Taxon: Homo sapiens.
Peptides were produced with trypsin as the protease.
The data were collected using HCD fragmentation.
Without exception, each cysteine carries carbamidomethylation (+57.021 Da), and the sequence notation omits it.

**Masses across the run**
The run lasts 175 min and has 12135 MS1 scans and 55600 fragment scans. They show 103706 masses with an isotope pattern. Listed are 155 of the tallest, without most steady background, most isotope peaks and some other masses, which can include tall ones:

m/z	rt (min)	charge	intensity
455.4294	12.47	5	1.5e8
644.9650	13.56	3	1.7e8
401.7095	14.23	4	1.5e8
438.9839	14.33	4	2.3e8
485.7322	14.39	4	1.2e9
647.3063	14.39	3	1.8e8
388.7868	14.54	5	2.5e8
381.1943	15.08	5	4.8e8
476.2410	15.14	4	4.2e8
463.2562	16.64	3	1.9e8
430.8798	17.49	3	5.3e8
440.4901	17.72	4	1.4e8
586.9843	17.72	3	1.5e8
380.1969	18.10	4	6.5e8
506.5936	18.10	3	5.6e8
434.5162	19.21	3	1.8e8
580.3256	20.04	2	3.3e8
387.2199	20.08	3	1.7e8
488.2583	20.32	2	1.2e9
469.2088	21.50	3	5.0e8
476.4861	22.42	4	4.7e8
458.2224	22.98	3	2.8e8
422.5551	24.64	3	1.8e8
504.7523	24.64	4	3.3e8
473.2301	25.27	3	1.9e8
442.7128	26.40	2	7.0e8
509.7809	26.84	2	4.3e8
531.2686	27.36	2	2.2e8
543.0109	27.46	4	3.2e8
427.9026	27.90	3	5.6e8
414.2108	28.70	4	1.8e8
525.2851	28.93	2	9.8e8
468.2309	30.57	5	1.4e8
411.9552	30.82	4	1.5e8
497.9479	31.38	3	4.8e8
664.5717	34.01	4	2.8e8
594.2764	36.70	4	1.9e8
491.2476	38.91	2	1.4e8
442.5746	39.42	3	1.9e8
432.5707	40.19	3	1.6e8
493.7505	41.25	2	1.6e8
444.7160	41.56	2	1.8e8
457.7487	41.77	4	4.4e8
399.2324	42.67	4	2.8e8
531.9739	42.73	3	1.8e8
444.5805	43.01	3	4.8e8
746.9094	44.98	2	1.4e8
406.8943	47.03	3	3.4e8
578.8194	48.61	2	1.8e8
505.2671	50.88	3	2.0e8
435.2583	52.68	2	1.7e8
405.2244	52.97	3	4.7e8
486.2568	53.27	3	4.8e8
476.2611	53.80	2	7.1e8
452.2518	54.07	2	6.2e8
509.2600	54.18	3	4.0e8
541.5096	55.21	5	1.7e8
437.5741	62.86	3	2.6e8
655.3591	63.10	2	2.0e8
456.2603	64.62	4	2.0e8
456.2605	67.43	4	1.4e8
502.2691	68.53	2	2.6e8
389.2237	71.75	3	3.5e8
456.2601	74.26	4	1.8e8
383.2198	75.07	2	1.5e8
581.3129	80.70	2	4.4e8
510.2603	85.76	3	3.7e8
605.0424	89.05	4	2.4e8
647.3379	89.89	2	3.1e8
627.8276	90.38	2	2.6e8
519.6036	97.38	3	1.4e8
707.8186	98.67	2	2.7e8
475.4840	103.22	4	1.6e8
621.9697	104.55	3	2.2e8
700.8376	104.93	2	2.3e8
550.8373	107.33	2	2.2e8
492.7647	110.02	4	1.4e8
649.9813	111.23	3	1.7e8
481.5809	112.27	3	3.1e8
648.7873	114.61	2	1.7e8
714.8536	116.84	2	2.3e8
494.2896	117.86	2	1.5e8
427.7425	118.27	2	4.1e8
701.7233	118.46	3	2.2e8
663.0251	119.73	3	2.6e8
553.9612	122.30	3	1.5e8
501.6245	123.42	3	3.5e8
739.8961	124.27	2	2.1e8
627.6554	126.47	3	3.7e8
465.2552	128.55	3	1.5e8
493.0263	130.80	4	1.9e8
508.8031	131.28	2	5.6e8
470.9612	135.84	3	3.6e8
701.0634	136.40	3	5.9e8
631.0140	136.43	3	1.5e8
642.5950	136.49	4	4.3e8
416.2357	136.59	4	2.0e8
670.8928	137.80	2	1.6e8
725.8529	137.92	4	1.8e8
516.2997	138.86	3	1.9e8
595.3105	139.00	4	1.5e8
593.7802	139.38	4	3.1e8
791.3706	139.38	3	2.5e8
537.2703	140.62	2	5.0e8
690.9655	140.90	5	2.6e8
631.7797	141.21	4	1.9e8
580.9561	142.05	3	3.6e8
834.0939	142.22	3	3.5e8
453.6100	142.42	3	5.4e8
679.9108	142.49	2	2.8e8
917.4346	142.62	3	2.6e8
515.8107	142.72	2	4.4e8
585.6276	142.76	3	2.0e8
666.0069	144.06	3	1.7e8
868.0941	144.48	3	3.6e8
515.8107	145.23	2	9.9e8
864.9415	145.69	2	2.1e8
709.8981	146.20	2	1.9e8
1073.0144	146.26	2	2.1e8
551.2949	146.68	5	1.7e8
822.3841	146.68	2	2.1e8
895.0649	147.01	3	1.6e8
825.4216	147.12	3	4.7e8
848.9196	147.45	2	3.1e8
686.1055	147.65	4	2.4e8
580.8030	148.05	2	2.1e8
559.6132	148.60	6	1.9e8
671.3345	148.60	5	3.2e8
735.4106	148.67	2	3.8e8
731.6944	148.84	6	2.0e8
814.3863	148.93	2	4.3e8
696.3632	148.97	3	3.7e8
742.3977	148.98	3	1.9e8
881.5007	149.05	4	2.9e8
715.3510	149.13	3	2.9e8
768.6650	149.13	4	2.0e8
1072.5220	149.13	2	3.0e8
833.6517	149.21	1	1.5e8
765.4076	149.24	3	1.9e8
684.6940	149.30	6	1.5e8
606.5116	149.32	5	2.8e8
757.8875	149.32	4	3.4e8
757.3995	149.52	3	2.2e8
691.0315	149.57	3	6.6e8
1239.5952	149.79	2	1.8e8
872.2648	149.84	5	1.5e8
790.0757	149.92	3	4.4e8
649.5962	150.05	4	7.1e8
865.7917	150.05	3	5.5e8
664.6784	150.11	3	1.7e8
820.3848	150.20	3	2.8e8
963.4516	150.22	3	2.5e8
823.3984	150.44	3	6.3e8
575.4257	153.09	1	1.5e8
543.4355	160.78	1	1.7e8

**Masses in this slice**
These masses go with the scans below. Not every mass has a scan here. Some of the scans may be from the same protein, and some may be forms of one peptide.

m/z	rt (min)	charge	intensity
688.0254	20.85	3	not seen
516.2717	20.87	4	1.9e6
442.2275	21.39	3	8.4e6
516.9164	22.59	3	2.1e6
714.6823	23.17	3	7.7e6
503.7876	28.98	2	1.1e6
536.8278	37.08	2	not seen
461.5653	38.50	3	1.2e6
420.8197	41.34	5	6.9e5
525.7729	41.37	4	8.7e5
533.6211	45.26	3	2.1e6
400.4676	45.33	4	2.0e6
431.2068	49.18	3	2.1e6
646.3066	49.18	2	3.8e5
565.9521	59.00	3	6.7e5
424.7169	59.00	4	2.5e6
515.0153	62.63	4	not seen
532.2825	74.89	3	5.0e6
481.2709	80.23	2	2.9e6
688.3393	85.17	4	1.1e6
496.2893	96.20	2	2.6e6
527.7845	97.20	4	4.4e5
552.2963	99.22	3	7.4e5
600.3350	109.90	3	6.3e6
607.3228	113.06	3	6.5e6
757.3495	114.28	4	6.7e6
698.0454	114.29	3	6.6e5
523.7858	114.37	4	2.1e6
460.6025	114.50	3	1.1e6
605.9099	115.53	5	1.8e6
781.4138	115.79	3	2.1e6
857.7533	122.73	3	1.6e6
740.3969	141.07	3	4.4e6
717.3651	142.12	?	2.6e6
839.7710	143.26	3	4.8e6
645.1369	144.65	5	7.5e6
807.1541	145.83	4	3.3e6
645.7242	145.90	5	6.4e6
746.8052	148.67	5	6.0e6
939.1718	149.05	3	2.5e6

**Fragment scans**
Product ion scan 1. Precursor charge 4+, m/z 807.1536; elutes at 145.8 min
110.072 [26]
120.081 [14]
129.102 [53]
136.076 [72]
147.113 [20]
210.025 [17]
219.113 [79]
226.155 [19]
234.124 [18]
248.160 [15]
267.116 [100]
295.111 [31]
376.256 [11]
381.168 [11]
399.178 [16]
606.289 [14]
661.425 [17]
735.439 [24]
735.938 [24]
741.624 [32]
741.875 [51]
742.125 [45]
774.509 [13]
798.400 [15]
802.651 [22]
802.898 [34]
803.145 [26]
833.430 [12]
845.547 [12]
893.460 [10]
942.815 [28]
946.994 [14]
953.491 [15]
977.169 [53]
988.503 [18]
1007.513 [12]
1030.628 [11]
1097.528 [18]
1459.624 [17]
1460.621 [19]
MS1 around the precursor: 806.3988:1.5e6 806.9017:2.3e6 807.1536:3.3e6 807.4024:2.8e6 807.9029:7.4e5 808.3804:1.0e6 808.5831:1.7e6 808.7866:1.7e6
Annotated peaks: imm. H at 110.072; imm. F at 120.081; y1-H2O at 129.102; imm. Y at 136.076; y1 at 147.113; a2 at 234.124; b3-H2O at 381.168; b3 at 399.178; b10^2+ at 606.289; y27^4+ at 741.624; y14-H2O^2+ at 741.875; p-NH3^4+ at 802.651; p-NH3^4+ 13C at 802.898; p-NH3^4+ 13C2 at 803.145; y17^2+ at 893.460; y26^3+ at 942.815; y27^3+ at 988.503; y19^2+ at 1007.513
Interpretation: NFHFVHRSADVESVVSGTLRSAFEYGGQK as its M+1 isotope (confidence 60%)

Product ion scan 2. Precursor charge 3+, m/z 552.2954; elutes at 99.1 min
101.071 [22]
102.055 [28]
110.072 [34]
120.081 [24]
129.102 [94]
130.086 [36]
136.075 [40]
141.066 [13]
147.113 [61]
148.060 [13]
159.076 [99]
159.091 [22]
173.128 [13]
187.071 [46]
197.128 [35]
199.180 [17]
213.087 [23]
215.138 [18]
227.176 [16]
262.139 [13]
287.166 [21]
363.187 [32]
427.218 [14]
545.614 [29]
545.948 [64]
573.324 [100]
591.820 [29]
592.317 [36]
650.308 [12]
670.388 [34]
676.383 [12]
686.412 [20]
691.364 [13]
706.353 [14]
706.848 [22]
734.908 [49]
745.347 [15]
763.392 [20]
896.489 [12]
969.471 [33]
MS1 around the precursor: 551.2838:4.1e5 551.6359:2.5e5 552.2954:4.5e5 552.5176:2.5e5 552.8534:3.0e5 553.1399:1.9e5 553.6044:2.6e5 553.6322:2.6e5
Annotated peaks: imm. Q at 101.071; imm. E at 102.055; y1-H2O at 129.102; y1-NH3 at 130.086; y1 at 147.113; a2 at 159.076; b2 at 187.071; int LT-H2O at 197.128; int LT at 215.138; y2 at 262.139; y5^2+ at 287.166; y3 at 363.187; int PLTD at 427.218; y5 at 573.324; y12^2+ at 670.388; y6 at 686.412; y13^2+ at 734.908; b9 at 969.471
Interpretation: DAEARINAQLPLTDK (confidence 99%)

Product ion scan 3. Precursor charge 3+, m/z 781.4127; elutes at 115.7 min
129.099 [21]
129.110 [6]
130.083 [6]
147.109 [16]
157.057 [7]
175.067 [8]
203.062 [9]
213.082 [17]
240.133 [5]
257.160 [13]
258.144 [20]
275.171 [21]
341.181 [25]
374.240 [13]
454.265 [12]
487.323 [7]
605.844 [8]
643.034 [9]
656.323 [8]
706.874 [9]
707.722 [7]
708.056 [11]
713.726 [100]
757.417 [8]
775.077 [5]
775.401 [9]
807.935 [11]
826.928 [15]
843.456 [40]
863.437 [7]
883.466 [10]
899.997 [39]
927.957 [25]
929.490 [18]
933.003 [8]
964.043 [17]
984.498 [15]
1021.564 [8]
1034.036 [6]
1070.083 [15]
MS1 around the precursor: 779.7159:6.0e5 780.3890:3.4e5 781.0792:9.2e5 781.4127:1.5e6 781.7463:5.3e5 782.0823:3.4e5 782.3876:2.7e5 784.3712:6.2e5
Annotated peaks: y2-H2O at 257.160; y2-NH3 at 258.144; y2 at 275.171; int PDK at 341.181; y3 at 374.240; int PDKL at 454.265; y4 at 487.323; b6 at 656.323; b13^2+ at 706.874; y19^3+ at 713.726; y13^2+ at 757.417; p-H2O^3+ at 775.077; p-NH3^3+ at 775.401; y14^2+ at 807.935; y15^2+ at 843.456; b16^2+ at 863.437; y16^2+ at 899.997; b17^2+ at 927.957; y8 at 929.490; y17^2+ at 964.043; b18^2+ at 984.498; y18^2+ at 1021.564; b19^2+ at 1034.036; y19^2+ at 1070.083
Interpretation: SDPDKLATVRITDSPEEIVQK as its M+1 isotope (confidence 99%)

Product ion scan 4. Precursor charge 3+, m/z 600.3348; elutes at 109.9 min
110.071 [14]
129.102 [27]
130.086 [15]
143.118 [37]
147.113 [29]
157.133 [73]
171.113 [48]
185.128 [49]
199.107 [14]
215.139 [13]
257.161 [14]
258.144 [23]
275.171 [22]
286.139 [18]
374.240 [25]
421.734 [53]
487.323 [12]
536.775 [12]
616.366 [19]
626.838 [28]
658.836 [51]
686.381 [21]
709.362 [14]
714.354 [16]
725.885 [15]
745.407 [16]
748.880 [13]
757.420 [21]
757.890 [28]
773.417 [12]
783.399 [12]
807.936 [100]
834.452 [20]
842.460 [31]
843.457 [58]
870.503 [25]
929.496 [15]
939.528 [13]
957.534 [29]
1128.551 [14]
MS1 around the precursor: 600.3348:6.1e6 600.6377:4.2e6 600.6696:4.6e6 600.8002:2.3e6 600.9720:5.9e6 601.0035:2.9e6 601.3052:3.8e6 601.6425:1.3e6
Annotated peaks: y1-H2O at 129.102; y1-NH3 at 130.086; y1 at 147.113; a2 at 157.133; b2 at 185.128; int IT at 215.139; y2-H2O at 257.161; y2-NH3 at 258.144; y2 at 275.171; y3 at 374.240; y7^2+ at 421.734; y4 at 487.323; y5 at 616.366; y6 at 745.407; y13^2+ at 757.420; y14^2+ at 807.936; y15-H2O^2+ at 834.452; y7 at 842.460; y15^2+ at 843.457; b8 at 870.503; y8 at 929.496; b9-H2O at 939.528; b9 at 957.534
Interpretation: LATVRITDSPEEIVQK (confidence 99%)

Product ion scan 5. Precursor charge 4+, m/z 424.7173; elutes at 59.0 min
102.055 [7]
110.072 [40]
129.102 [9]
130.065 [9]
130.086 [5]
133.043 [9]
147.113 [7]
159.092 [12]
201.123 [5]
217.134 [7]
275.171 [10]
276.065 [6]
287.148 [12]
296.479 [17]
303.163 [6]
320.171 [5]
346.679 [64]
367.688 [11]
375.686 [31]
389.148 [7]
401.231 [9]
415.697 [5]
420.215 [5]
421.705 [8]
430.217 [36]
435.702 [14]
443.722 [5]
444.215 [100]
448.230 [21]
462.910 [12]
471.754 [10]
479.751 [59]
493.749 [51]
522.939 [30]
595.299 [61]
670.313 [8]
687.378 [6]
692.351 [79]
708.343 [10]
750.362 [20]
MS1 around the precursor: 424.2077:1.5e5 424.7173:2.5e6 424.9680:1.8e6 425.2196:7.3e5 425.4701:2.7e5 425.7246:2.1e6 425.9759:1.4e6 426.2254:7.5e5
Annotated peaks: a1 at 102.055; imm. H at 110.072; imm. W at 159.092; y5^2+ at 346.679; b7-H2O^2+ at 375.686; int PFR at 401.231; p-H2O^4+ at 420.215; y3-H2O at 430.217; b8-H2O^2+ at 444.215; y3 at 448.230; b9-H2O^2+ at 493.749; y13^3+ at 522.939; y4 at 595.299; y5 at 692.351; b7-H2O at 750.362
Interpretation: EGGDRPRHVPFRWS (confidence 90%)

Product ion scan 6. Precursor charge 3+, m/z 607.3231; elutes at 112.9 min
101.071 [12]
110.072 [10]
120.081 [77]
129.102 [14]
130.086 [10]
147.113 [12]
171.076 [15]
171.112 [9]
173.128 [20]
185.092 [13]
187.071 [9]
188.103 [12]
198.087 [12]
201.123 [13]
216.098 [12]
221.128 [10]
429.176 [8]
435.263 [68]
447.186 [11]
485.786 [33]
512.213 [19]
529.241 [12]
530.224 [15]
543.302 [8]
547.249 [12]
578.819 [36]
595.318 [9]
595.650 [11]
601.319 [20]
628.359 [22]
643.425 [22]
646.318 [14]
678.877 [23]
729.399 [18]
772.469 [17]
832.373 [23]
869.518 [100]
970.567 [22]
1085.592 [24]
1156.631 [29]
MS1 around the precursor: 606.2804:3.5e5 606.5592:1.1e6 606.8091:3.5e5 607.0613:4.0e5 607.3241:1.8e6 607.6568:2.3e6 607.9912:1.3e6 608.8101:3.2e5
Annotated peaks: a1 at 101.071; imm. F at 120.081; y1-H2O at 129.102; y1-NH3 at 130.086; y1 at 147.113; int VA at 171.112; int TV-CO at 173.128; int AD at 187.071; a2 at 188.103; b2-H2O at 198.087; int TV at 201.123; b2 at 216.098; y7^2+ at 435.263; b4-NH3 at 447.186; y8^2+ at 485.786; y9^2+ at 543.302; b5-H2O at 547.249; y10^2+ at 578.819; p-H2O^3+ at 601.319; y11^2+ at 628.359; y5 at 643.425; b6-H2O at 646.318; y12^2+ at 678.877; y13^2+ at 729.399; y6 at 772.469; y7 at 869.518; y8 at 970.567; y9 at 1085.592; y10 at 1156.631
Interpretation: QSFTTVADTPENLRLK (confidence 99%)

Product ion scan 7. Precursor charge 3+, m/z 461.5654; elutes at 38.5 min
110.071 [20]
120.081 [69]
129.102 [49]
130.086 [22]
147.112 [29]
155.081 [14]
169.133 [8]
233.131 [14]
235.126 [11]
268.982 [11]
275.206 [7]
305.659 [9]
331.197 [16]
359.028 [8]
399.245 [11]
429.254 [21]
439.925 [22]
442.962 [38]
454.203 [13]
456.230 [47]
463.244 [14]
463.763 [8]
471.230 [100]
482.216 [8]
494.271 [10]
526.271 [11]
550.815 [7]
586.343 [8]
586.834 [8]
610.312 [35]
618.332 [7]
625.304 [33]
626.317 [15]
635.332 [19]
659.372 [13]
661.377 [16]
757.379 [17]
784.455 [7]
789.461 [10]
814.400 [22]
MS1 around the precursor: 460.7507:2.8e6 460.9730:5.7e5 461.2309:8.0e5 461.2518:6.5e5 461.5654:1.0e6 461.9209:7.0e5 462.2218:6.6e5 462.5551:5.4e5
Annotated peaks: imm. F at 120.081; y1-H2O at 129.102; y1-NH3 at 130.086; y1 at 147.112; int PG at 155.081; y4^2+ at 305.659; b4-NH3 at 454.203; y7^2+ at 456.230; y3 at 463.244; b4 at 471.230; y4 at 610.312; b6 at 625.304; y5 at 757.379; y6 at 814.400
Interpretation: RQADPGFFCRK as its M+1 isotope (confidence 99%)

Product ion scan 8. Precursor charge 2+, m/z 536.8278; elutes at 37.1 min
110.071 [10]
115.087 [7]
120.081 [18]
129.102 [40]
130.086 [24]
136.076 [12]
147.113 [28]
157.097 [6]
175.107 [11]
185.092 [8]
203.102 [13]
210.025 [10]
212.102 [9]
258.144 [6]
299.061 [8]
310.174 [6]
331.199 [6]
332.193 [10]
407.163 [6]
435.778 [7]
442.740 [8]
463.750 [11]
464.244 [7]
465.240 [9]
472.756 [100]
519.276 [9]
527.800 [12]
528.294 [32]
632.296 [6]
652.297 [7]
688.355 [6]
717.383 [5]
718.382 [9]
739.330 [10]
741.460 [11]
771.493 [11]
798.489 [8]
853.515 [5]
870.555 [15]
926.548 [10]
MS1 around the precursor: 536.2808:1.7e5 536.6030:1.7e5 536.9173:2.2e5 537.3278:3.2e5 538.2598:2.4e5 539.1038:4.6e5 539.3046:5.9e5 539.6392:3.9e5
Annotated peaks: y1-H2O at 129.102; y1-NH3 at 130.086; y1 at 147.113; a2 at 175.107; b2-H2O at 185.092; b2 at 203.102; y2-NH3 at 258.144; y3 at 332.193; y8^2+ at 435.778; b7 at 741.460; y7 at 771.493; b8 at 798.489; y8-NH3 at 853.515; y8 at 870.555; b9 at 926.548
Interpretation: TTVGRIIGQK (confidence 99%)

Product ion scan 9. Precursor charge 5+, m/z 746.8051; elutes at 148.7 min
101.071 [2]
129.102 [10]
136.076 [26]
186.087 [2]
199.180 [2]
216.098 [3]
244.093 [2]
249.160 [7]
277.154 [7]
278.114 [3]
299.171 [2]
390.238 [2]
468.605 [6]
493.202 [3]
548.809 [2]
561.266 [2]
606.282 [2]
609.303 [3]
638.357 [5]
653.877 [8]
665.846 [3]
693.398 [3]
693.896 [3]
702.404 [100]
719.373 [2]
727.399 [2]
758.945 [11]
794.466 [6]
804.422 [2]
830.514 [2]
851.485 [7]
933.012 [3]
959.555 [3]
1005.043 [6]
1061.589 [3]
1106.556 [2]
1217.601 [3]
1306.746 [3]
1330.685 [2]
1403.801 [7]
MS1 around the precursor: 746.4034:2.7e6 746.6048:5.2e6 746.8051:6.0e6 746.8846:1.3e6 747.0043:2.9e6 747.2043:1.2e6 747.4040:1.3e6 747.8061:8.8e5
Annotated peaks: imm. Q at 101.071; y1-H2O at 129.102; imm. Y at 136.076; int NA at 186.087; int SQ at 216.098; int NE at 244.093; int LY-CO at 249.160; int LY at 277.154; int YN at 278.114; int NAL at 299.171; int LYL at 390.238; y12^3+ at 468.605; y9^2+ at 548.809; b11^2+ at 609.303; y11^2+ at 653.877; b12^2+ at 665.846; y12-H2O^2+ at 693.398; y12-NH3^2+ at 693.896; y12^2+ at 702.404; b6 at 727.399; y13^2+ at 758.945; y14^2+ at 794.466; y7 at 830.514; y15^2+ at 851.485; y16^2+ at 933.012; y8 at 959.555; y18^2+ at 1005.043; y19^2+ at 1061.589; b20^2+ at 1106.556; b11 at 1217.601; y11 at 1306.746; b12 at 1330.685; y12 at 1403.801
Interpretation: IKEINETSSSQLYLLGSYNALPPLHEALLERTK as its M+2 isotope (confidence 90%)

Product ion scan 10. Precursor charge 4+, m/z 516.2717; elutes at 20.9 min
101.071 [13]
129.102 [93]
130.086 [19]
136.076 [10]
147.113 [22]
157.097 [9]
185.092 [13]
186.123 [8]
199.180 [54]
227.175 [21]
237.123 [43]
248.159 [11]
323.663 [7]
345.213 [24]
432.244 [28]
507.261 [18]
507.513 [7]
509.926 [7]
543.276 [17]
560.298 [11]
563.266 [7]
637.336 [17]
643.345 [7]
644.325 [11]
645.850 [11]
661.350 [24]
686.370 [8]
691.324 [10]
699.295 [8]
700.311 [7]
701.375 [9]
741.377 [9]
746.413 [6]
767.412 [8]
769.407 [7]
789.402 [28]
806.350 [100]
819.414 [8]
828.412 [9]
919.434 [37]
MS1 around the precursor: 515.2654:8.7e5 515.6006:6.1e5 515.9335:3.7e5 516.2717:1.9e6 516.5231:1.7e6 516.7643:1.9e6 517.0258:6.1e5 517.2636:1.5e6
Annotated peaks: imm. Q at 101.071; y1-H2O at 129.102; y1-NH3 at 130.086; imm. Y at 136.076; y1 at 147.113; int PS-CO at 157.097; int PS at 185.092; a2 at 237.123; y2 at 248.159; y3 at 345.213; y4 at 432.244; b4 at 507.261; y5-NH3 at 543.276; y5 at 560.298; b12^2+ at 637.336; y6-H2O at 643.345; y6-NH3 at 644.325; y6 at 661.350; y13^2+ at 686.370; y15-H2O^2+ at 769.407; y7 at 789.402; y8-H2O at 828.412
Interpretation: TYKNPSLRAQGGQTQSPTK (confidence 99%)
Likely co-fragmented peptide: ILDQSEAEK (2+, m/z 516.76): b2 at 227.175; y5 at 563.266; y6 at 691.324; y7 at 806.350; y8 at 919.434

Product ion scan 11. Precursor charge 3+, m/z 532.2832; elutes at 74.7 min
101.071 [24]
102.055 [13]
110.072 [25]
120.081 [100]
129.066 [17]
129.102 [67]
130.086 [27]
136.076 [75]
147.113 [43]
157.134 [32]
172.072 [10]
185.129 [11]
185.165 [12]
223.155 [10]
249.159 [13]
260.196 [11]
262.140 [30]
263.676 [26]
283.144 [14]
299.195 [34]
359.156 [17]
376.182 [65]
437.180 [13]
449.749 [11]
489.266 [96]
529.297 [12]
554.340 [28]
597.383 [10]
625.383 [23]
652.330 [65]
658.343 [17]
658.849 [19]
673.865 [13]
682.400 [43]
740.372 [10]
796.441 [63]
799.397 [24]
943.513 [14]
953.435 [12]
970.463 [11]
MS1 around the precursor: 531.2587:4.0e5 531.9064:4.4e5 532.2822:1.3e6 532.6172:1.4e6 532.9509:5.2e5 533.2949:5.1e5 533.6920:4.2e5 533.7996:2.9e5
Annotated peaks: int AG-CO at 101.071; imm. F at 120.081; int AG at 129.066; y1-H2O at 129.102; y1-NH3 at 130.086; imm. Y at 136.076; y1 at 147.113; int GN at 172.072; a2 at 185.165; y2 at 262.140; y3-NH3 at 359.156; y3 at 376.182; y4 at 489.266; b5 at 554.340; a6 at 597.383; b6 at 625.383; y5 at 652.330; b12-H2O^2+ at 658.343; b12-H2O^2+ 13C at 658.849; b7 at 682.400; b8 at 796.441; y6 at 799.397; b9 at 943.513; y8-NH3 at 953.435; y8 at 970.463
Interpretation: VLRNAAGNFYINDK (confidence 99%)

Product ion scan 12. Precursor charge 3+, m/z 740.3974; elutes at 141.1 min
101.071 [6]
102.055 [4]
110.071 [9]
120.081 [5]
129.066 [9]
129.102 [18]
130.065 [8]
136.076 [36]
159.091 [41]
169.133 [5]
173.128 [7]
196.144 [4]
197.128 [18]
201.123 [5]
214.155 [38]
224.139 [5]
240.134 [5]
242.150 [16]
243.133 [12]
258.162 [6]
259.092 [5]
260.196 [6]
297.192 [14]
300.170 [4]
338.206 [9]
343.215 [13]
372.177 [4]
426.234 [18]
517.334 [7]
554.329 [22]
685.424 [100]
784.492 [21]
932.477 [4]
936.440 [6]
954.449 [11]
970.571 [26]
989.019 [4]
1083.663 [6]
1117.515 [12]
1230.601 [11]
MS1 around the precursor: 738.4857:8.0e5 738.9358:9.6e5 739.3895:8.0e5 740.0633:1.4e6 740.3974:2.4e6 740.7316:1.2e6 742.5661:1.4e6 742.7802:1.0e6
Annotated peaks: a1 at 101.071; imm. E at 102.055; imm. Y at 136.076; imm. W at 159.091; int VP-CO at 169.133; int VP at 197.128; a2 at 214.155; b2-H2O at 224.139; b2 at 242.150; int IE at 243.133; int EE at 259.092; y2 at 260.196; int PAK at 297.192; int IW at 300.170; b3-NH3 at 338.206; y6^2+ at 343.215; int IEE at 372.177; int PAKE at 426.234; y4 at 517.334; int PAKEK at 554.329; y6 at 685.424; y7 at 784.492; y16^2+ at 932.477; b9-H2O at 954.449; y8 at 970.571; y17^2+ at 989.019; y9 at 1083.663; b10-H2O at 1117.515; b11-H2O at 1230.601
Interpretation: QIIEEQSGSYIWVPAKEKL as its M+1 isotope (confidence 90%)

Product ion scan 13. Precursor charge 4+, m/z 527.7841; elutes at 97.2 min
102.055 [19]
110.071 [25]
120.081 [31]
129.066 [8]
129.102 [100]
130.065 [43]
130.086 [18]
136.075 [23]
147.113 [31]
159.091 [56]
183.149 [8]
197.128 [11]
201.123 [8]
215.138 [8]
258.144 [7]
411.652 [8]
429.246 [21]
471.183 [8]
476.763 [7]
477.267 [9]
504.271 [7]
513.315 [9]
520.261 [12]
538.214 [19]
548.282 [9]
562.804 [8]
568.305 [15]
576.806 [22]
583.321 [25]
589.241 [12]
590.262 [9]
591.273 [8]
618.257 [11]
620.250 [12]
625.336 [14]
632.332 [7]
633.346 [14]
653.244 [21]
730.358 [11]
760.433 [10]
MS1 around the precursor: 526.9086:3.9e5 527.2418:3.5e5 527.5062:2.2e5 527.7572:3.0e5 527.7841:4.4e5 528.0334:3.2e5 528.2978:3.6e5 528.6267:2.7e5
Annotated peaks: imm. H at 110.071; y1-H2O at 129.102; y1-NH3 at 130.086; y1 at 147.113; y3-NH3 at 258.144; y5 at 429.246; b10^2+ at 520.261; b11^2+ at 576.806; y7 at 583.321; b6 at 625.336; b12^2+ at 633.346; y8 at 730.358
Interpretation: STHSLVGDKNIILM(ox)GPPGAGK (confidence 90%)

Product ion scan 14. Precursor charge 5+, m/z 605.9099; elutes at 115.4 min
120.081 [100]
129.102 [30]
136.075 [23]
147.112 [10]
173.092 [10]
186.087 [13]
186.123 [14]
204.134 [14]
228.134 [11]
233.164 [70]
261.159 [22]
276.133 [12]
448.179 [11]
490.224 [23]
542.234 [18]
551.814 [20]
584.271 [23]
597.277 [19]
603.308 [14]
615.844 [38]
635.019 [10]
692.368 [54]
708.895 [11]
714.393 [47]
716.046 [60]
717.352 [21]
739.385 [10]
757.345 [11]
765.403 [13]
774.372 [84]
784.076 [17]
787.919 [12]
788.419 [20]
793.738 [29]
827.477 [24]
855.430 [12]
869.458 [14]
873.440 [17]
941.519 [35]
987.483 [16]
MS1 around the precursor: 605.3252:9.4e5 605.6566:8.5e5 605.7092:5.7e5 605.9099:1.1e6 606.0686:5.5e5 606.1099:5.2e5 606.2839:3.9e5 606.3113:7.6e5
Annotated peaks: imm. F at 120.081; y1-H2O at 129.102; imm. Y at 136.075; y1 at 147.112; y2-H2O at 186.123; y2 at 204.134; a2 at 233.164; b2 at 261.159; y10^2+ at 551.814; y11^2+ at 615.844; y13^2+ at 708.895; y20^3+ at 739.385; y21^3+ at 793.738; y16^2+ at 869.458
Interpretation: FIEAGQYNNHLYGTSVQSVREVAEKGK as its M+1 isotope (confidence 85%)

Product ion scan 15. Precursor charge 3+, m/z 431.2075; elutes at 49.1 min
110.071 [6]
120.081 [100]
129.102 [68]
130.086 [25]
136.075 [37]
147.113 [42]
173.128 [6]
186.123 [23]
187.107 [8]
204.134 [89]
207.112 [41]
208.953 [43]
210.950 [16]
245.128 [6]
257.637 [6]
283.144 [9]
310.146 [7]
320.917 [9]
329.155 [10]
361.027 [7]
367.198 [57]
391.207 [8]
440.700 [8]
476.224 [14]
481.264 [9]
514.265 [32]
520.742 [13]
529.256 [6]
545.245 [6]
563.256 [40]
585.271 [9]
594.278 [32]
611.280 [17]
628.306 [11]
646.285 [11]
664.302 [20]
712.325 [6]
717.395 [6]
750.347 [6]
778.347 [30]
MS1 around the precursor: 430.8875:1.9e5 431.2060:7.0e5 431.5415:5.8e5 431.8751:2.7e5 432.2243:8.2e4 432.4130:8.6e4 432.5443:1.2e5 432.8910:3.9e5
Annotated peaks: imm. F at 120.081; y1-H2O at 129.102; y1-NH3 at 130.086; imm. Y at 136.075; y1 at 147.113; y2-H2O at 186.123; y2-NH3 at 187.107; y2 at 204.134; a2 at 207.112; y4^2+ at 257.637; int RGD at 329.155; y3 at 367.198; b3 at 391.207; int FRGD at 476.224; y4 at 514.265; y9-NH3^2+ at 520.742; y9^2+ at 529.256; b5-H2O at 545.245; b5 at 563.256; y10-NH3^2+ at 594.278; y5-NH3 at 611.280; y5 at 628.306; b6 at 664.302; y6-NH3 at 712.325; a7 at 750.347; b7 at 778.347
Interpretation: SFRGDTNFYGK (confidence 99%)

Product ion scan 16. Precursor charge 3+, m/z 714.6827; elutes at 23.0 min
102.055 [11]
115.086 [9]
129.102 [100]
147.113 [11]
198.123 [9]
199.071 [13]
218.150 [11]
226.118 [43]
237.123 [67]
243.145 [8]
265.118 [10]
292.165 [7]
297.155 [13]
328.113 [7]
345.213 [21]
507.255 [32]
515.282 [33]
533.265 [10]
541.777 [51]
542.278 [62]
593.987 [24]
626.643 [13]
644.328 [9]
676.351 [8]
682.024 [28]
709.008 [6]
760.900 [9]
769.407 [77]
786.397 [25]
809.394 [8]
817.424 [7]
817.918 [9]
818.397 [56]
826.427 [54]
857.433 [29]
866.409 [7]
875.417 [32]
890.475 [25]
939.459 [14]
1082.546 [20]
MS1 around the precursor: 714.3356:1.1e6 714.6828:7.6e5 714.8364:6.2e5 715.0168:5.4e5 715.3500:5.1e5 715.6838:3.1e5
Against scan 10, this peptide measures about 79.97 Da heavier. The peaks in common include that scan's b4, y1 and y3.
Annotated peaks: y1-H2O at 129.102; y1 at 147.113; a2 at 237.123; int KN at 243.145; b2 at 265.118; int YK at 292.165; y3 at 345.213; b4 at 507.255; y17^3+ at 626.643; p-H3PO4^3+ at 682.024; p-NH3^3+ at 709.008; y15-H3PO4^2+ at 769.407; y15-H2O^2+ at 809.394; y15^2+ at 818.397; y16-H3PO4^2+ at 826.427; y16-H2O^2+ at 866.409; y16^2+ at 875.417; y17-H3PO4^2+ at 890.475; y17^2+ at 939.459
Interpretation: TYKNPSLRAQGGQTQS(ph)PTK (confidence 60%); or TYKNPSLRAQGGQT(ph)QSPTK (confidence 10%)

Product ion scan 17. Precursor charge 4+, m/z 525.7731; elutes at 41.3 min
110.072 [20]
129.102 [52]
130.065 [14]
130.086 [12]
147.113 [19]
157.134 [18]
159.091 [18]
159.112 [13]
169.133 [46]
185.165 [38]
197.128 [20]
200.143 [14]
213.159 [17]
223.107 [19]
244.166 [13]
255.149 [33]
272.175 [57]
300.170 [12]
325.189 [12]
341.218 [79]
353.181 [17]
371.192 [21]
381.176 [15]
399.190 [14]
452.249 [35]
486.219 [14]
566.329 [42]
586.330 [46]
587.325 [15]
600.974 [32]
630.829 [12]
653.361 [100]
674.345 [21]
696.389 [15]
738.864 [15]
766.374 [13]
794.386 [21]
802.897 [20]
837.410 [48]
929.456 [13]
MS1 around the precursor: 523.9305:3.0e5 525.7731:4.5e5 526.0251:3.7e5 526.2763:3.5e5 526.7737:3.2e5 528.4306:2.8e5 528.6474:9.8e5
Annotated peaks: y1-H2O at 129.102; y1-NH3 at 130.086; y1 at 147.113; imm. W at 159.091; a2 at 272.175; b2 at 300.170; int PVQ at 325.189; y5 at 586.330; y16^3+ at 600.974; y11^2+ at 630.829; y12^2+ at 674.345; y13^2+ at 738.864; y14-NH3^2+ at 794.386; y14^2+ at 802.897
Interpretation: WLPVQESSTDDKKPGERK (confidence 90%)
Likely co-fragmented peptide: VLAGQEYAAK (2+, m/z 525.29): b2 at 213.159; b4 at 341.218; y4 at 452.249; y7 at 766.374; y8 at 837.410

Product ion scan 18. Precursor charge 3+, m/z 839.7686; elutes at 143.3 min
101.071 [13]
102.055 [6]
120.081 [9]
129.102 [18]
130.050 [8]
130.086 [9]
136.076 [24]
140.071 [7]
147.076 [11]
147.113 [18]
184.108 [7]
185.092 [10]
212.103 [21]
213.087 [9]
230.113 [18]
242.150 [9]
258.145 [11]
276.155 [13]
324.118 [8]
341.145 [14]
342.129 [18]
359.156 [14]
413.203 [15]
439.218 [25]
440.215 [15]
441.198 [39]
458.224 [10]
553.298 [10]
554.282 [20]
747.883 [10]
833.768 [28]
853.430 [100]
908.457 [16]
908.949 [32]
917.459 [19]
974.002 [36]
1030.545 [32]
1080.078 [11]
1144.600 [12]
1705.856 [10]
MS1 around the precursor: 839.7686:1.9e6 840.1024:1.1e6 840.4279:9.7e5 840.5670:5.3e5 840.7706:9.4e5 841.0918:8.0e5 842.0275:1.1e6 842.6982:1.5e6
Annotated peaks: a1 at 101.071; imm. E at 102.055; imm. F at 120.081; y1-H2O at 129.102; y1-NH3 at 130.086; imm. Y at 136.076; y1 at 147.113; b2-H2O at 212.103; b2-NH3 at 213.087; b2 at 230.113; int LQ at 242.150; y2-H2O at 258.145; y2 at 276.155; b3-H2O at 341.145; b3-NH3 at 342.129; b3 at 359.156; y3 at 439.218; b4-H2O at 440.215; b4-NH3 at 441.198; b4 at 458.224; b5-H2O at 553.298; b5-NH3 at 554.282; y12^2+ at 747.883; p-H2O^3+ at 833.768; y14^2+ at 853.430; b16-NH3^2+ at 908.457; y15-NH3^2+ at 908.949; y15^2+ at 917.459; y16^2+ at 974.002; y17^2+ at 1030.545; y18^2+ at 1080.078; y19^2+ at 1144.600; y14 at 1705.856
Interpretation: QTEVLLQPNPNARIEEFVYEK (confidence 99%)

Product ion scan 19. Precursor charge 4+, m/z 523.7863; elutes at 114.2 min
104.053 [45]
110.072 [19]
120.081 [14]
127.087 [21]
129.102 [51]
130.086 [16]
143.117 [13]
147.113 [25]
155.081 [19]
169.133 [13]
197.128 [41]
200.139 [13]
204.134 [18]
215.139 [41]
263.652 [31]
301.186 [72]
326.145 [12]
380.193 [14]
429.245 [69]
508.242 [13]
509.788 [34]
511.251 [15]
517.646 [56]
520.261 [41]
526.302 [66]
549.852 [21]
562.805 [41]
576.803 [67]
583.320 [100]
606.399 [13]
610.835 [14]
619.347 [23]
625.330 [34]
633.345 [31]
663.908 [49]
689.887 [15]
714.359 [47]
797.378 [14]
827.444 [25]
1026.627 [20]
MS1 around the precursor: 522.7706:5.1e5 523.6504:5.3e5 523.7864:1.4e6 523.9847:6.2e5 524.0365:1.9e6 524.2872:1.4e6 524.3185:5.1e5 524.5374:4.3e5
Relative to scan 13, the neutral mass is about 15.99 Da lighter. The peaks in common include that scan's b6, b10^2+, b11^2+, b12^2+, y1, y5 and y7. Moved by the same mass: that scan's y8 to 714.359.
Annotated peaks: imm. M at 104.053; imm. H at 110.072; int GP-CO at 127.087; y1-H2O at 129.102; y1-NH3 at 130.086; y1 at 147.113; int GP at 155.081; y2 at 204.134; y6^2+ at 263.652; b3 at 326.145; int PPGAG at 380.193; y5 at 429.245; b10-H2O^2+ at 511.251; b10^2+ at 520.261; y6 at 526.302; b11^2+ at 576.803; y7 at 583.320; b6 at 625.330; b12^2+ at 633.345; b13^2+ at 689.887; y8 at 714.359; b8 at 797.378; y9 at 827.444
Interpretation: STHSLVGDKNIILMGPPGAGK (confidence 99%)

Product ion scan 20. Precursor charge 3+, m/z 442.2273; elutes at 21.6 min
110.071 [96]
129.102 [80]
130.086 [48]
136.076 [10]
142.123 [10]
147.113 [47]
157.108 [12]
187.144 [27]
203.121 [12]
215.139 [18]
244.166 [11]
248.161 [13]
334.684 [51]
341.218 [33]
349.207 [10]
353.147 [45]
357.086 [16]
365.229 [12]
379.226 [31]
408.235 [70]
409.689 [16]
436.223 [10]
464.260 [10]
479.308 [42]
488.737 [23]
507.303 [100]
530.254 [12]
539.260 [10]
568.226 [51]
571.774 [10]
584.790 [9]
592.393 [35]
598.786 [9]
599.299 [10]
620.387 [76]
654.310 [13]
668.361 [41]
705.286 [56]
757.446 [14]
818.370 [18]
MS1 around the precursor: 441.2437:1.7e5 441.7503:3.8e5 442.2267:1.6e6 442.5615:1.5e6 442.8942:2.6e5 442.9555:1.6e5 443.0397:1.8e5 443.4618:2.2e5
Annotated peaks: y1-H2O at 129.102; y1-NH3 at 130.086; imm. Y at 136.076; y1 at 147.113; p-H2O^3+ at 436.223; y11^2+ at 598.786; y6 at 654.310
Interpretation: KN(deam)TQVVSDAAYK (confidence 40%); or RPNETAREHSK (confidence 10%); or KNTQ(deam)VVSDAAYK (confidence 5%)

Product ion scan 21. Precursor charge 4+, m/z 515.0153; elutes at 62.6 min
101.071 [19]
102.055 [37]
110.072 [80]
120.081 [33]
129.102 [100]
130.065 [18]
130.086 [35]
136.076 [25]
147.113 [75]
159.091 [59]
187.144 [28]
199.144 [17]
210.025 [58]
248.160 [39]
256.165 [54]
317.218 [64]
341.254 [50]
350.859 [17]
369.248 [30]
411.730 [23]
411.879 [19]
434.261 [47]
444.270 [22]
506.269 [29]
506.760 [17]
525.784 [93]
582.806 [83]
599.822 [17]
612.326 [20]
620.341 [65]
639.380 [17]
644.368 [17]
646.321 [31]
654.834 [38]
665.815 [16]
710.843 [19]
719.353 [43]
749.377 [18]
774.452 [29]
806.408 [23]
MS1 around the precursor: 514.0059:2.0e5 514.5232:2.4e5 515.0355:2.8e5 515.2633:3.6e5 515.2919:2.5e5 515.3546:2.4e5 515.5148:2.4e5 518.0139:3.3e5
Annotated peaks: imm. E at 102.055; imm. H at 110.072; y1-H2O at 129.102; y1-NH3 at 130.086; y1 at 147.113; imm. W at 159.091; y2 at 248.160; b9^3+ at 350.859; b7^2+ at 411.730; y4 at 434.261; b9^2+ at 525.784; b10^2+ at 582.806; y5 at 620.341; b12-NH3^2+ at 646.321; b12^2+ at 654.834; b13-NH3^2+ at 710.843; b13^2+ at 719.353; y6 at 749.377; y7 at 806.408
Interpretation: ARMARHVLDNSGEWSVTK (confidence 99%)

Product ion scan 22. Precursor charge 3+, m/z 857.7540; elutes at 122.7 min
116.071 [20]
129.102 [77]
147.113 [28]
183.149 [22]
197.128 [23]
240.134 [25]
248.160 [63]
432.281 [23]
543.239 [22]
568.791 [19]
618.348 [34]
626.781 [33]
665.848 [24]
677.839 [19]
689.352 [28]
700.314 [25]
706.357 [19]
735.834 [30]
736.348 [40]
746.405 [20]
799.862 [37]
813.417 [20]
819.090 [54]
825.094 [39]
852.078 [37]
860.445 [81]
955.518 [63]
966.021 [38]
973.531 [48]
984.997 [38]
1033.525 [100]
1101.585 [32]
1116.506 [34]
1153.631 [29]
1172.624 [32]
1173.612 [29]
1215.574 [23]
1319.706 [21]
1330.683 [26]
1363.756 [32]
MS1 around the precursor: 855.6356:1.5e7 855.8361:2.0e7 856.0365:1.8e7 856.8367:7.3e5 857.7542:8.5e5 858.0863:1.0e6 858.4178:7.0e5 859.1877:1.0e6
Annotated peaks: y2-NH3^2+ at 116.071; y1-H2O at 129.102; y1 at 147.113; b2-H2O at 240.134; y2 at 248.160; y4 at 432.281; b5-H3PO4 at 543.239; y6 at 618.348; b11^2+ at 626.781; b12^2+ at 700.314; b13^2+ at 735.834; y7 at 746.405; b14^2+ at 799.862; p-H3PO4^3+ at 825.094; p-NH3^3+ at 852.078; y8 at 860.445; y9-H2O at 955.518; y18^2+ at 966.021; y9 at 973.531; y10 at 1101.585; y11 at 1172.624; y12 at 1319.706
Interpretation: KEESS(ph)PSRSALFAQLNQGEAITK (confidence 80%); or KEES(ph)SPSRSALFAQLNQGEAITK (confidence 15%)

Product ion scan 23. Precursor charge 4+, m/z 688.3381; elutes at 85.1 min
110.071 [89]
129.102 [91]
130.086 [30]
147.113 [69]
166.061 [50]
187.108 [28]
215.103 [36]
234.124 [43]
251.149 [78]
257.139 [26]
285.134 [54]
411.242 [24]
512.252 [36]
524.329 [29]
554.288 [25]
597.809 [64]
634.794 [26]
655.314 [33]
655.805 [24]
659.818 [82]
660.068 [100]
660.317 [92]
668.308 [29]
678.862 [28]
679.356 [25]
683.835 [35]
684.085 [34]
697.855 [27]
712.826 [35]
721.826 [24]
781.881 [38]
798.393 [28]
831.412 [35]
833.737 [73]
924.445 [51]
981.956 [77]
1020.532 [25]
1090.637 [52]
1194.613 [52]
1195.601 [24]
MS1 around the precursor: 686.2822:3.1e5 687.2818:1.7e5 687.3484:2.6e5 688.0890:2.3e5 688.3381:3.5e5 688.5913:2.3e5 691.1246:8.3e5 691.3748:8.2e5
Annotated peaks: imm. H at 110.071; y1-H2O at 129.102; y1-NH3 at 130.086; y1 at 147.113; b2 at 251.149; b8^2+ at 512.252; y11^2+ at 554.288; y12^2+ at 597.809; b10^2+ at 634.794; y24^4+ at 659.818; y24^4+ 13C at 660.068; y24^4+ 13C2 at 660.317; p-NH3^4+ at 683.835; p-NH3^4+ 13C at 684.085; y14^2+ at 697.855; b12-H2O^2+ at 712.826; b12^2+ at 721.826; y16^2+ at 798.393; y23^3+ at 833.737; y10 at 1020.532; y12 at 1194.613
Interpretation: IHDLREQMMNSSISSGSGSLRTSQK as its M+1 isotope (confidence 90%)

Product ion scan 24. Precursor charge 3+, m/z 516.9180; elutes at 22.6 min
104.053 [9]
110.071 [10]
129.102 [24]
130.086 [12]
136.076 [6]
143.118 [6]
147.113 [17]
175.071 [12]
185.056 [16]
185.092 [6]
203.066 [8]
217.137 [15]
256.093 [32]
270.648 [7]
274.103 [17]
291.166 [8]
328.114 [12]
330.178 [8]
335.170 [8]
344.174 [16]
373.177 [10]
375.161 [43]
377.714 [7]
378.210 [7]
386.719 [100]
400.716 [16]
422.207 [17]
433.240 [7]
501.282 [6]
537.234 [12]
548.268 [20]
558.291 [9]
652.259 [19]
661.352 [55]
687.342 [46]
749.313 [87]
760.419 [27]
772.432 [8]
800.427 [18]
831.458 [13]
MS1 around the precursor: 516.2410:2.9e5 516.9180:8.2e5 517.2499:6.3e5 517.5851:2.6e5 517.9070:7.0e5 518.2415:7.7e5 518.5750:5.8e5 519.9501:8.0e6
Annotated peaks: imm. M at 104.053; y1-H2O at 129.102; y1-NH3 at 130.086; y1 at 147.113; b5-H2O^2+ at 270.648; y3 at 291.166; int PDD at 328.114; b6-H2O^2+ at 335.170; b6^2+ at 344.174; y7^2+ at 375.161; b7^2+ at 400.716; y4 at 422.207; b4 at 501.282; y5 at 537.234; y6 at 652.259; b6 at 687.342; y7 at 749.313; a7 at 772.432; b7 at 800.427
Interpretation: TRDKGEIPDDMGSK (confidence 99%)

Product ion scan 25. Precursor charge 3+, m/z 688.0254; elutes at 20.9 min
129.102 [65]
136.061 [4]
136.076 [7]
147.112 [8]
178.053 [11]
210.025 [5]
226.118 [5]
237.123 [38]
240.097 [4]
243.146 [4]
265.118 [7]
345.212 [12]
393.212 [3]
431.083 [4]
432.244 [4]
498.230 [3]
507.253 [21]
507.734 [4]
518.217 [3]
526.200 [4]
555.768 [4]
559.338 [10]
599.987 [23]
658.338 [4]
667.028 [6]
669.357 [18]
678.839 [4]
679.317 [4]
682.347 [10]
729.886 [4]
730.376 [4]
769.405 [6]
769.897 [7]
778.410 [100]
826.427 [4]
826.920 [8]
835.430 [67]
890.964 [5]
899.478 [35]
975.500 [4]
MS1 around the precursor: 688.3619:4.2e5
Same neutral mass as scan 10, at another charge and at about the same time. Recurring here: scan 10's b4, y1, y3 and y4.
Annotated peaks: y1-H2O at 129.102; imm. Y at 136.076; y1 at 147.112; a2 at 237.123; int KN at 243.146; b2 at 265.118; y3 at 345.212; b3 at 393.212; y4 at 432.244; b4 at 507.253; y17^3+ at 599.987; p-NH3^3+ at 682.347; y14^2+ at 729.886; y15-H2O^2+ at 769.405; y15-NH3^2+ at 769.897; y15^2+ at 778.410; y16-H2O^2+ at 826.427; y16-NH3^2+ at 826.920; y16^2+ at 835.430; y17-NH3^2+ at 890.964; y17^2+ at 899.478
Interpretation: TYKNPSLRAQGGQTQSPTK (confidence 90%)

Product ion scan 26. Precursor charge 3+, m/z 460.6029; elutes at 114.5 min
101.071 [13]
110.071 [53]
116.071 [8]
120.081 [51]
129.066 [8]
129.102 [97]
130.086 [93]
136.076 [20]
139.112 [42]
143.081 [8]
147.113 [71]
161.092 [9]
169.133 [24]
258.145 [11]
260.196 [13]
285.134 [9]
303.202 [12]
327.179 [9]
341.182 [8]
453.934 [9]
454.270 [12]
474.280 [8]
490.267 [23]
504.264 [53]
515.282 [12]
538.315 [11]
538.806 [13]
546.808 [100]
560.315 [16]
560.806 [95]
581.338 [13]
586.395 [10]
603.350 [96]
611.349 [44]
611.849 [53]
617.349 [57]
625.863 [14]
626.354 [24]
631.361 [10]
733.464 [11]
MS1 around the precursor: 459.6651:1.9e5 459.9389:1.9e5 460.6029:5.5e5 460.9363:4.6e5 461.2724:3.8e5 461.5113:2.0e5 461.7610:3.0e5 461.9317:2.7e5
Annotated peaks: imm. F at 120.081; y1-H2O at 129.102; y1-NH3 at 130.086; imm. Y at 136.076; y1 at 147.113; y2 at 260.196; b7^2+ at 504.264; b8^2+ at 560.806; b9^2+ at 617.349; y9-NH3^2+ at 631.361
Interpretation: TWRPRYFLLK (confidence 90%)

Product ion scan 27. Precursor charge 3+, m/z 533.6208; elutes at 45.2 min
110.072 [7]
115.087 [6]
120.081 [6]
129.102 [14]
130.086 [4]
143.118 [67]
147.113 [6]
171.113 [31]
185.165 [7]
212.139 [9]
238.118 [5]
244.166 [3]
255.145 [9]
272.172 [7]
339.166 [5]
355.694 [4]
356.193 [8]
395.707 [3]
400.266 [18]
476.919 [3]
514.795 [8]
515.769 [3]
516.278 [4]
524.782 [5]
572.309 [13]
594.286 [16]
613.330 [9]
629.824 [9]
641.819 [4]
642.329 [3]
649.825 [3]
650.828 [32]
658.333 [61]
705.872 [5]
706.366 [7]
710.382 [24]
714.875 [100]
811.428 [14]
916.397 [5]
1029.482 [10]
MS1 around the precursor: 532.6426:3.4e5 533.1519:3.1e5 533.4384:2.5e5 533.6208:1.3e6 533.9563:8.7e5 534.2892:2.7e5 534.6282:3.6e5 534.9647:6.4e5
Annotated peaks: y1-H2O at 129.102; y1-NH3 at 130.086; a2 at 143.118; y1 at 147.113; b2 at 171.113; y3 at 400.266; y12^3+ at 476.919; y8^2+ at 514.795; y9^2+ at 572.309; y10^2+ at 629.824; y11-NH3^2+ at 649.825; y11^2+ at 658.333; y12-H2O^2+ at 705.872; y12-NH3^2+ at 706.366; y12^2+ at 714.875
Interpretation: AVLGDDEITREPRK (confidence 99%)

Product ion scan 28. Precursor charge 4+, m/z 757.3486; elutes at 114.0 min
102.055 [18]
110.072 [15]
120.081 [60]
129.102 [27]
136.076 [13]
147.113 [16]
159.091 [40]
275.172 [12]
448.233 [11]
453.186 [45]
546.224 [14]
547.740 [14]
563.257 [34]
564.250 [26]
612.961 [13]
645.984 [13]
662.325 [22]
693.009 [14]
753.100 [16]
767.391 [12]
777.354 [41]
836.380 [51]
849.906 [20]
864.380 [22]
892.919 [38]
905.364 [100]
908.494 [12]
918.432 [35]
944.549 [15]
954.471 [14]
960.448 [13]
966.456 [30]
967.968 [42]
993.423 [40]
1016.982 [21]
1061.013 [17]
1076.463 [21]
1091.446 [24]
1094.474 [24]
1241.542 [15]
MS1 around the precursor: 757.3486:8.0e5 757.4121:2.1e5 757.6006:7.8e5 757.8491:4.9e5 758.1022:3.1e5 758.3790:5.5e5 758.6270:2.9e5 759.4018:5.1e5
Annotated peaks: imm. E at 102.055; imm. H at 110.072; imm. F at 120.081; y1-H2O at 129.102; imm. Y at 136.076; y1 at 147.113; imm. W at 159.091; y2 at 275.172; b3 at 448.233; y7^2+ at 453.186; y8^2+ at 546.224; b9^2+ at 547.740; b4 at 563.257; y4 at 564.250; b5 at 662.325; b6 at 777.354; y13^2+ at 836.380; b14^2+ at 849.906; b7 at 864.380; y14^2+ at 892.919; y7 at 905.364; b15^2+ at 918.432; y15^2+ at 966.456; b16^2+ at 967.968; b8 at 993.423; y16^2+ at 1016.982; b17^2+ at 1061.013; b9-H2O at 1076.463; y8 at 1091.446; b9 at 1094.474; b10 at 1241.542
Interpretation: RYQDVDSETFISTRHVWPEDCEQK as its M+1 isotope (confidence 99%)

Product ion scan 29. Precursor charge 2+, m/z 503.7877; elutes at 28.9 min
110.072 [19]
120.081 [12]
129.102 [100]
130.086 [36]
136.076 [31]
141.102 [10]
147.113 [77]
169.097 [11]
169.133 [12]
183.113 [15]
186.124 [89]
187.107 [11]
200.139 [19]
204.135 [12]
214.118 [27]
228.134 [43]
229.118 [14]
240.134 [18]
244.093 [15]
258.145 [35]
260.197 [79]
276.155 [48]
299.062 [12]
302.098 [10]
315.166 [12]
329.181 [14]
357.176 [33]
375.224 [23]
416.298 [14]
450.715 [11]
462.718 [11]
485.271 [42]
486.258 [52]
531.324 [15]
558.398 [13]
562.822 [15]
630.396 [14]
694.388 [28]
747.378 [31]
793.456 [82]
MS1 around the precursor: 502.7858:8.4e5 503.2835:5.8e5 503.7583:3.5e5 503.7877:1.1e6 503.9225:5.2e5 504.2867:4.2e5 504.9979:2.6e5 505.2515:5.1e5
Annotated peaks: y1-H2O at 129.102; y1-NH3 at 130.086; imm. Y at 136.076; y1 at 147.113; a2 at 186.124; b2 at 214.118; int DL at 229.118; y2 at 260.197; y3 at 375.224; y4 at 531.324; y5 at 694.388; b6 at 747.378; y6 at 793.456
Interpretation: NVVYRDLK (confidence 99%)

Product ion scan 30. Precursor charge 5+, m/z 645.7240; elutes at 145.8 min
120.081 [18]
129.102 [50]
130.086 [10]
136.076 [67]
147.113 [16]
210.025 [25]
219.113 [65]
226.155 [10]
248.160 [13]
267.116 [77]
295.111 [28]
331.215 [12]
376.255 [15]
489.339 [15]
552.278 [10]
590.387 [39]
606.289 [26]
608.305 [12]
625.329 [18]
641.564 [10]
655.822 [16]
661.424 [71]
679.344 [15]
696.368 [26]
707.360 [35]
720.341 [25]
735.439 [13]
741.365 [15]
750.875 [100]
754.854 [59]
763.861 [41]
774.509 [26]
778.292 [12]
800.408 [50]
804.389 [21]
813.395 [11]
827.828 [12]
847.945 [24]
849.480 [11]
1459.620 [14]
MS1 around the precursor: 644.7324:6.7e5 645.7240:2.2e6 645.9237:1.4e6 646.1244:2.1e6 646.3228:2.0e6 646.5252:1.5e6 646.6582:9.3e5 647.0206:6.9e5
Annotated peaks: imm. F at 120.081; y1-H2O at 129.102; y1-NH3 at 130.086; imm. Y at 136.076; y1 at 147.113; int AF at 219.113; y5 at 552.278; b10^2+ at 606.289; b11^2+ at 655.822; y13^2+ at 707.360; b12^2+ at 720.341; y14^2+ at 750.875; b13-H2O^2+ at 754.854; b13^2+ at 763.861; y15^2+ at 800.408; b14-H2O^2+ at 804.389; b14^2+ at 813.395
Interpretation: NFHFVHRSADVESVVSGTLRSAFEYGGQK (confidence 90%)

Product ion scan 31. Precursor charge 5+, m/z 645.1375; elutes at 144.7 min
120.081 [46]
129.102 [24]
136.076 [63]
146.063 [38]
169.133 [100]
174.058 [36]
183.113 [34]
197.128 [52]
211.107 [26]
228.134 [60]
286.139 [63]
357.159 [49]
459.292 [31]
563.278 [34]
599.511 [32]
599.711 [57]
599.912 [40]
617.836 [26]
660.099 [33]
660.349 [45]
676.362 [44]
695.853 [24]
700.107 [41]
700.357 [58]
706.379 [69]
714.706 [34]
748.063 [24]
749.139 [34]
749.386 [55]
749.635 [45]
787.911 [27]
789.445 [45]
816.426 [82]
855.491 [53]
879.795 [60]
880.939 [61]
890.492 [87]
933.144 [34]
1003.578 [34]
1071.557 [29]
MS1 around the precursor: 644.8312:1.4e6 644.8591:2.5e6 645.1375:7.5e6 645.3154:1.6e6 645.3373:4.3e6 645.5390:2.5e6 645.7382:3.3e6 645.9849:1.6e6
Annotated peaks: imm. F at 120.081; y1-H2O at 129.102; b2-NH3 at 211.107; b2 at 228.134; y26^5+ at 599.511; y26^5+ 13C at 599.711; y26^5+ 13C2 at 599.912; y10^2+ at 617.836; y18^3+ at 714.706; y23^3+ at 879.795; y24^3+ at 933.144; y18^2+ at 1071.557
Interpretation: INPVCPADLVIDHSIQVDFNRRADSLQK as its M+1 isotope (confidence 60%)

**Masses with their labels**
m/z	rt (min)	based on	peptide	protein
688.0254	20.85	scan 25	TYKNPSLRAQGGQTQSPTK	CAP2
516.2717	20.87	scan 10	TYKNPSLRAQGGQTQSPTK	CAP2
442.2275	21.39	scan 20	KN(deam)TQVVSDAAYK (only a guess)	NEBL (or a close relative), if the peptide is right
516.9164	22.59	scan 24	TRDKGEIPDDMGSK	DLG1
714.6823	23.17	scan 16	TYKNPSLRAQGGQTQS(ph)PTK (uncertain)	CAP2, if the peptide is right
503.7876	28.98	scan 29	NVVYRDLK	AKT1
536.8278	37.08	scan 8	TTVGRIIGQK	THNSL1
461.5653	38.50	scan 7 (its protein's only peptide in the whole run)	RQADPGFFCRK as its M+1 isotope	PMVK (rests on one peptide)
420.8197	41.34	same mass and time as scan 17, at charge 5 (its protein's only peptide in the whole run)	WLPVQESSTDDKKPGERK	SPCS1 (rests on one peptide)
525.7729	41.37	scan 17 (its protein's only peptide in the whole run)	WLPVQESSTDDKKPGERK	SPCS1 (rests on one peptide)
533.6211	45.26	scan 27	AVLGDDEITREPRK	DLG1
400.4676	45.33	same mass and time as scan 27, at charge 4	AVLGDDEITREPRK	DLG1
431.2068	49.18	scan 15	SFRGDTNFYGK	ALDH6A1
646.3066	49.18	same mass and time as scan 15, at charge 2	SFRGDTNFYGK	ALDH6A1
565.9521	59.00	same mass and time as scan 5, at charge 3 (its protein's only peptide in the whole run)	EGGDRPRHVPFRWS	CPEB3 (rests on one peptide)
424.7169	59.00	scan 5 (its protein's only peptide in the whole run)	EGGDRPRHVPFRWS	CPEB3 (rests on one peptide)
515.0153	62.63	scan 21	ARMARHVLDNSGEWSVTK	DCAKD
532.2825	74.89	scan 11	VLRNAAGNFYINDK	ALDH4A1
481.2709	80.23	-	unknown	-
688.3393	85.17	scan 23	IHDLREQMMNSSISSGSGSLRTSQK as its M+1 isotope	DLG1
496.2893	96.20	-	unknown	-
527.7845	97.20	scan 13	STHSLVGDKNIILM(ox)GPPGAGK	THNSL1
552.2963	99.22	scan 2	DAEARINAQLPLTDK	DCAKD
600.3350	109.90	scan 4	LATVRITDSPEEIVQK	WARS2
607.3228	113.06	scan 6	QSFTTVADTPENLRLK	NEBL
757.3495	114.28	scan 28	RYQDVDSETFISTRHVWPEDCEQK as its M+1 isotope	THNSL1
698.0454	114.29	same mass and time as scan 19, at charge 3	STHSLVGDKNIILMGPPGAGK	THNSL1
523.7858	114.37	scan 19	STHSLVGDKNIILMGPPGAGK	THNSL1
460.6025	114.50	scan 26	TWRPRYFLLK	AKT1 (or a close relative)
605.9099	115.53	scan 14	FIEAGQYNNHLYGTSVQSVREVAEKGK as its M+1 isotope	DLG1
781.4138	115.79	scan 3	SDPDKLATVRITDSPEEIVQK as its M+1 isotope	WARS2
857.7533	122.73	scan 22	KEESS(ph)PSRSALFAQLNQGEAITK (site uncertain)	CAP2
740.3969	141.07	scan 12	QIIEEQSGSYIWVPAKEKL as its M+1 isotope	DLG1
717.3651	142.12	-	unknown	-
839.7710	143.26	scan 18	QTEVLLQPNPNARIEEFVYEK	SH3GLB1
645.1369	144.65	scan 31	INPVCPADLVIDHSIQVDFNRRADSLQK as its M+1 isotope (uncertain)	ACO1, if the peptide is right
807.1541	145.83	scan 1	NFHFVHRSADVESVVSGTLRSAFEYGGQK as its M+1 isotope (uncertain)	ALDH4A1, if the peptide is right
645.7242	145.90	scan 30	NFHFVHRSADVESVVSGTLRSAFEYGGQK	ALDH4A1
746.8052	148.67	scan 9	IKEINETSSSQLYLLGSYNALPPLHEALLERTK as its M+2 isotope	THNSL1
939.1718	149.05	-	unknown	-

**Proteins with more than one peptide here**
- Scans 2 and 21: 2 peptides of Dephospho-CoA kinase domain-containing protein (DCAKD, Q8WVC6). These scans cover residues 154-186 of its 231 residues.
- Scans 3 and 4: 2 peptides of Tryptophan--tRNA ligase, mitochondrial (WARS2, Q9UGM6). These scans cover residues 230-250 of its 360 residues.
- Scans 8, 9, 13, 19 and 28: 4 peptides of Threonine synthase-like 1 (THNSL1, Q8IYQ7). These scans cover residues 48-78, 222-245 and 681-713 of its 743 residues.
- Scans 10, 22 and 25: 2 peptides of Adenylyl cyclase-associated protein 2 (CAP2, P40123). These scans cover residues 253-275 and 286-304 of its 477 residues. Scan 16 may belong here too.
- Scans 11 and 30: 2 peptides of Delta-1-pyrroline-5-carboxylate dehydrogenase, mitochondrial (ALDH4A1, P30038). These scans cover residues 319-347 and 496-509 of its 563 residues. Scan 1 may belong here too.
- Scans 12, 14, 23, 24 and 27: 5 peptides of Disks large homolog 1 (DLG1, Q12959). These scans cover residues 453-466, 557-581, 664-677, 778-804 and 886-904 of its 904 residues.
- Scans 26 and 29: 2 peptides of RAC-alpha serine/threonine-protein kinase (AKT1, P31749). These scans cover residues 21-30 and 269-276 of its 480 residues. 1 of the peptides could also come from a close relative.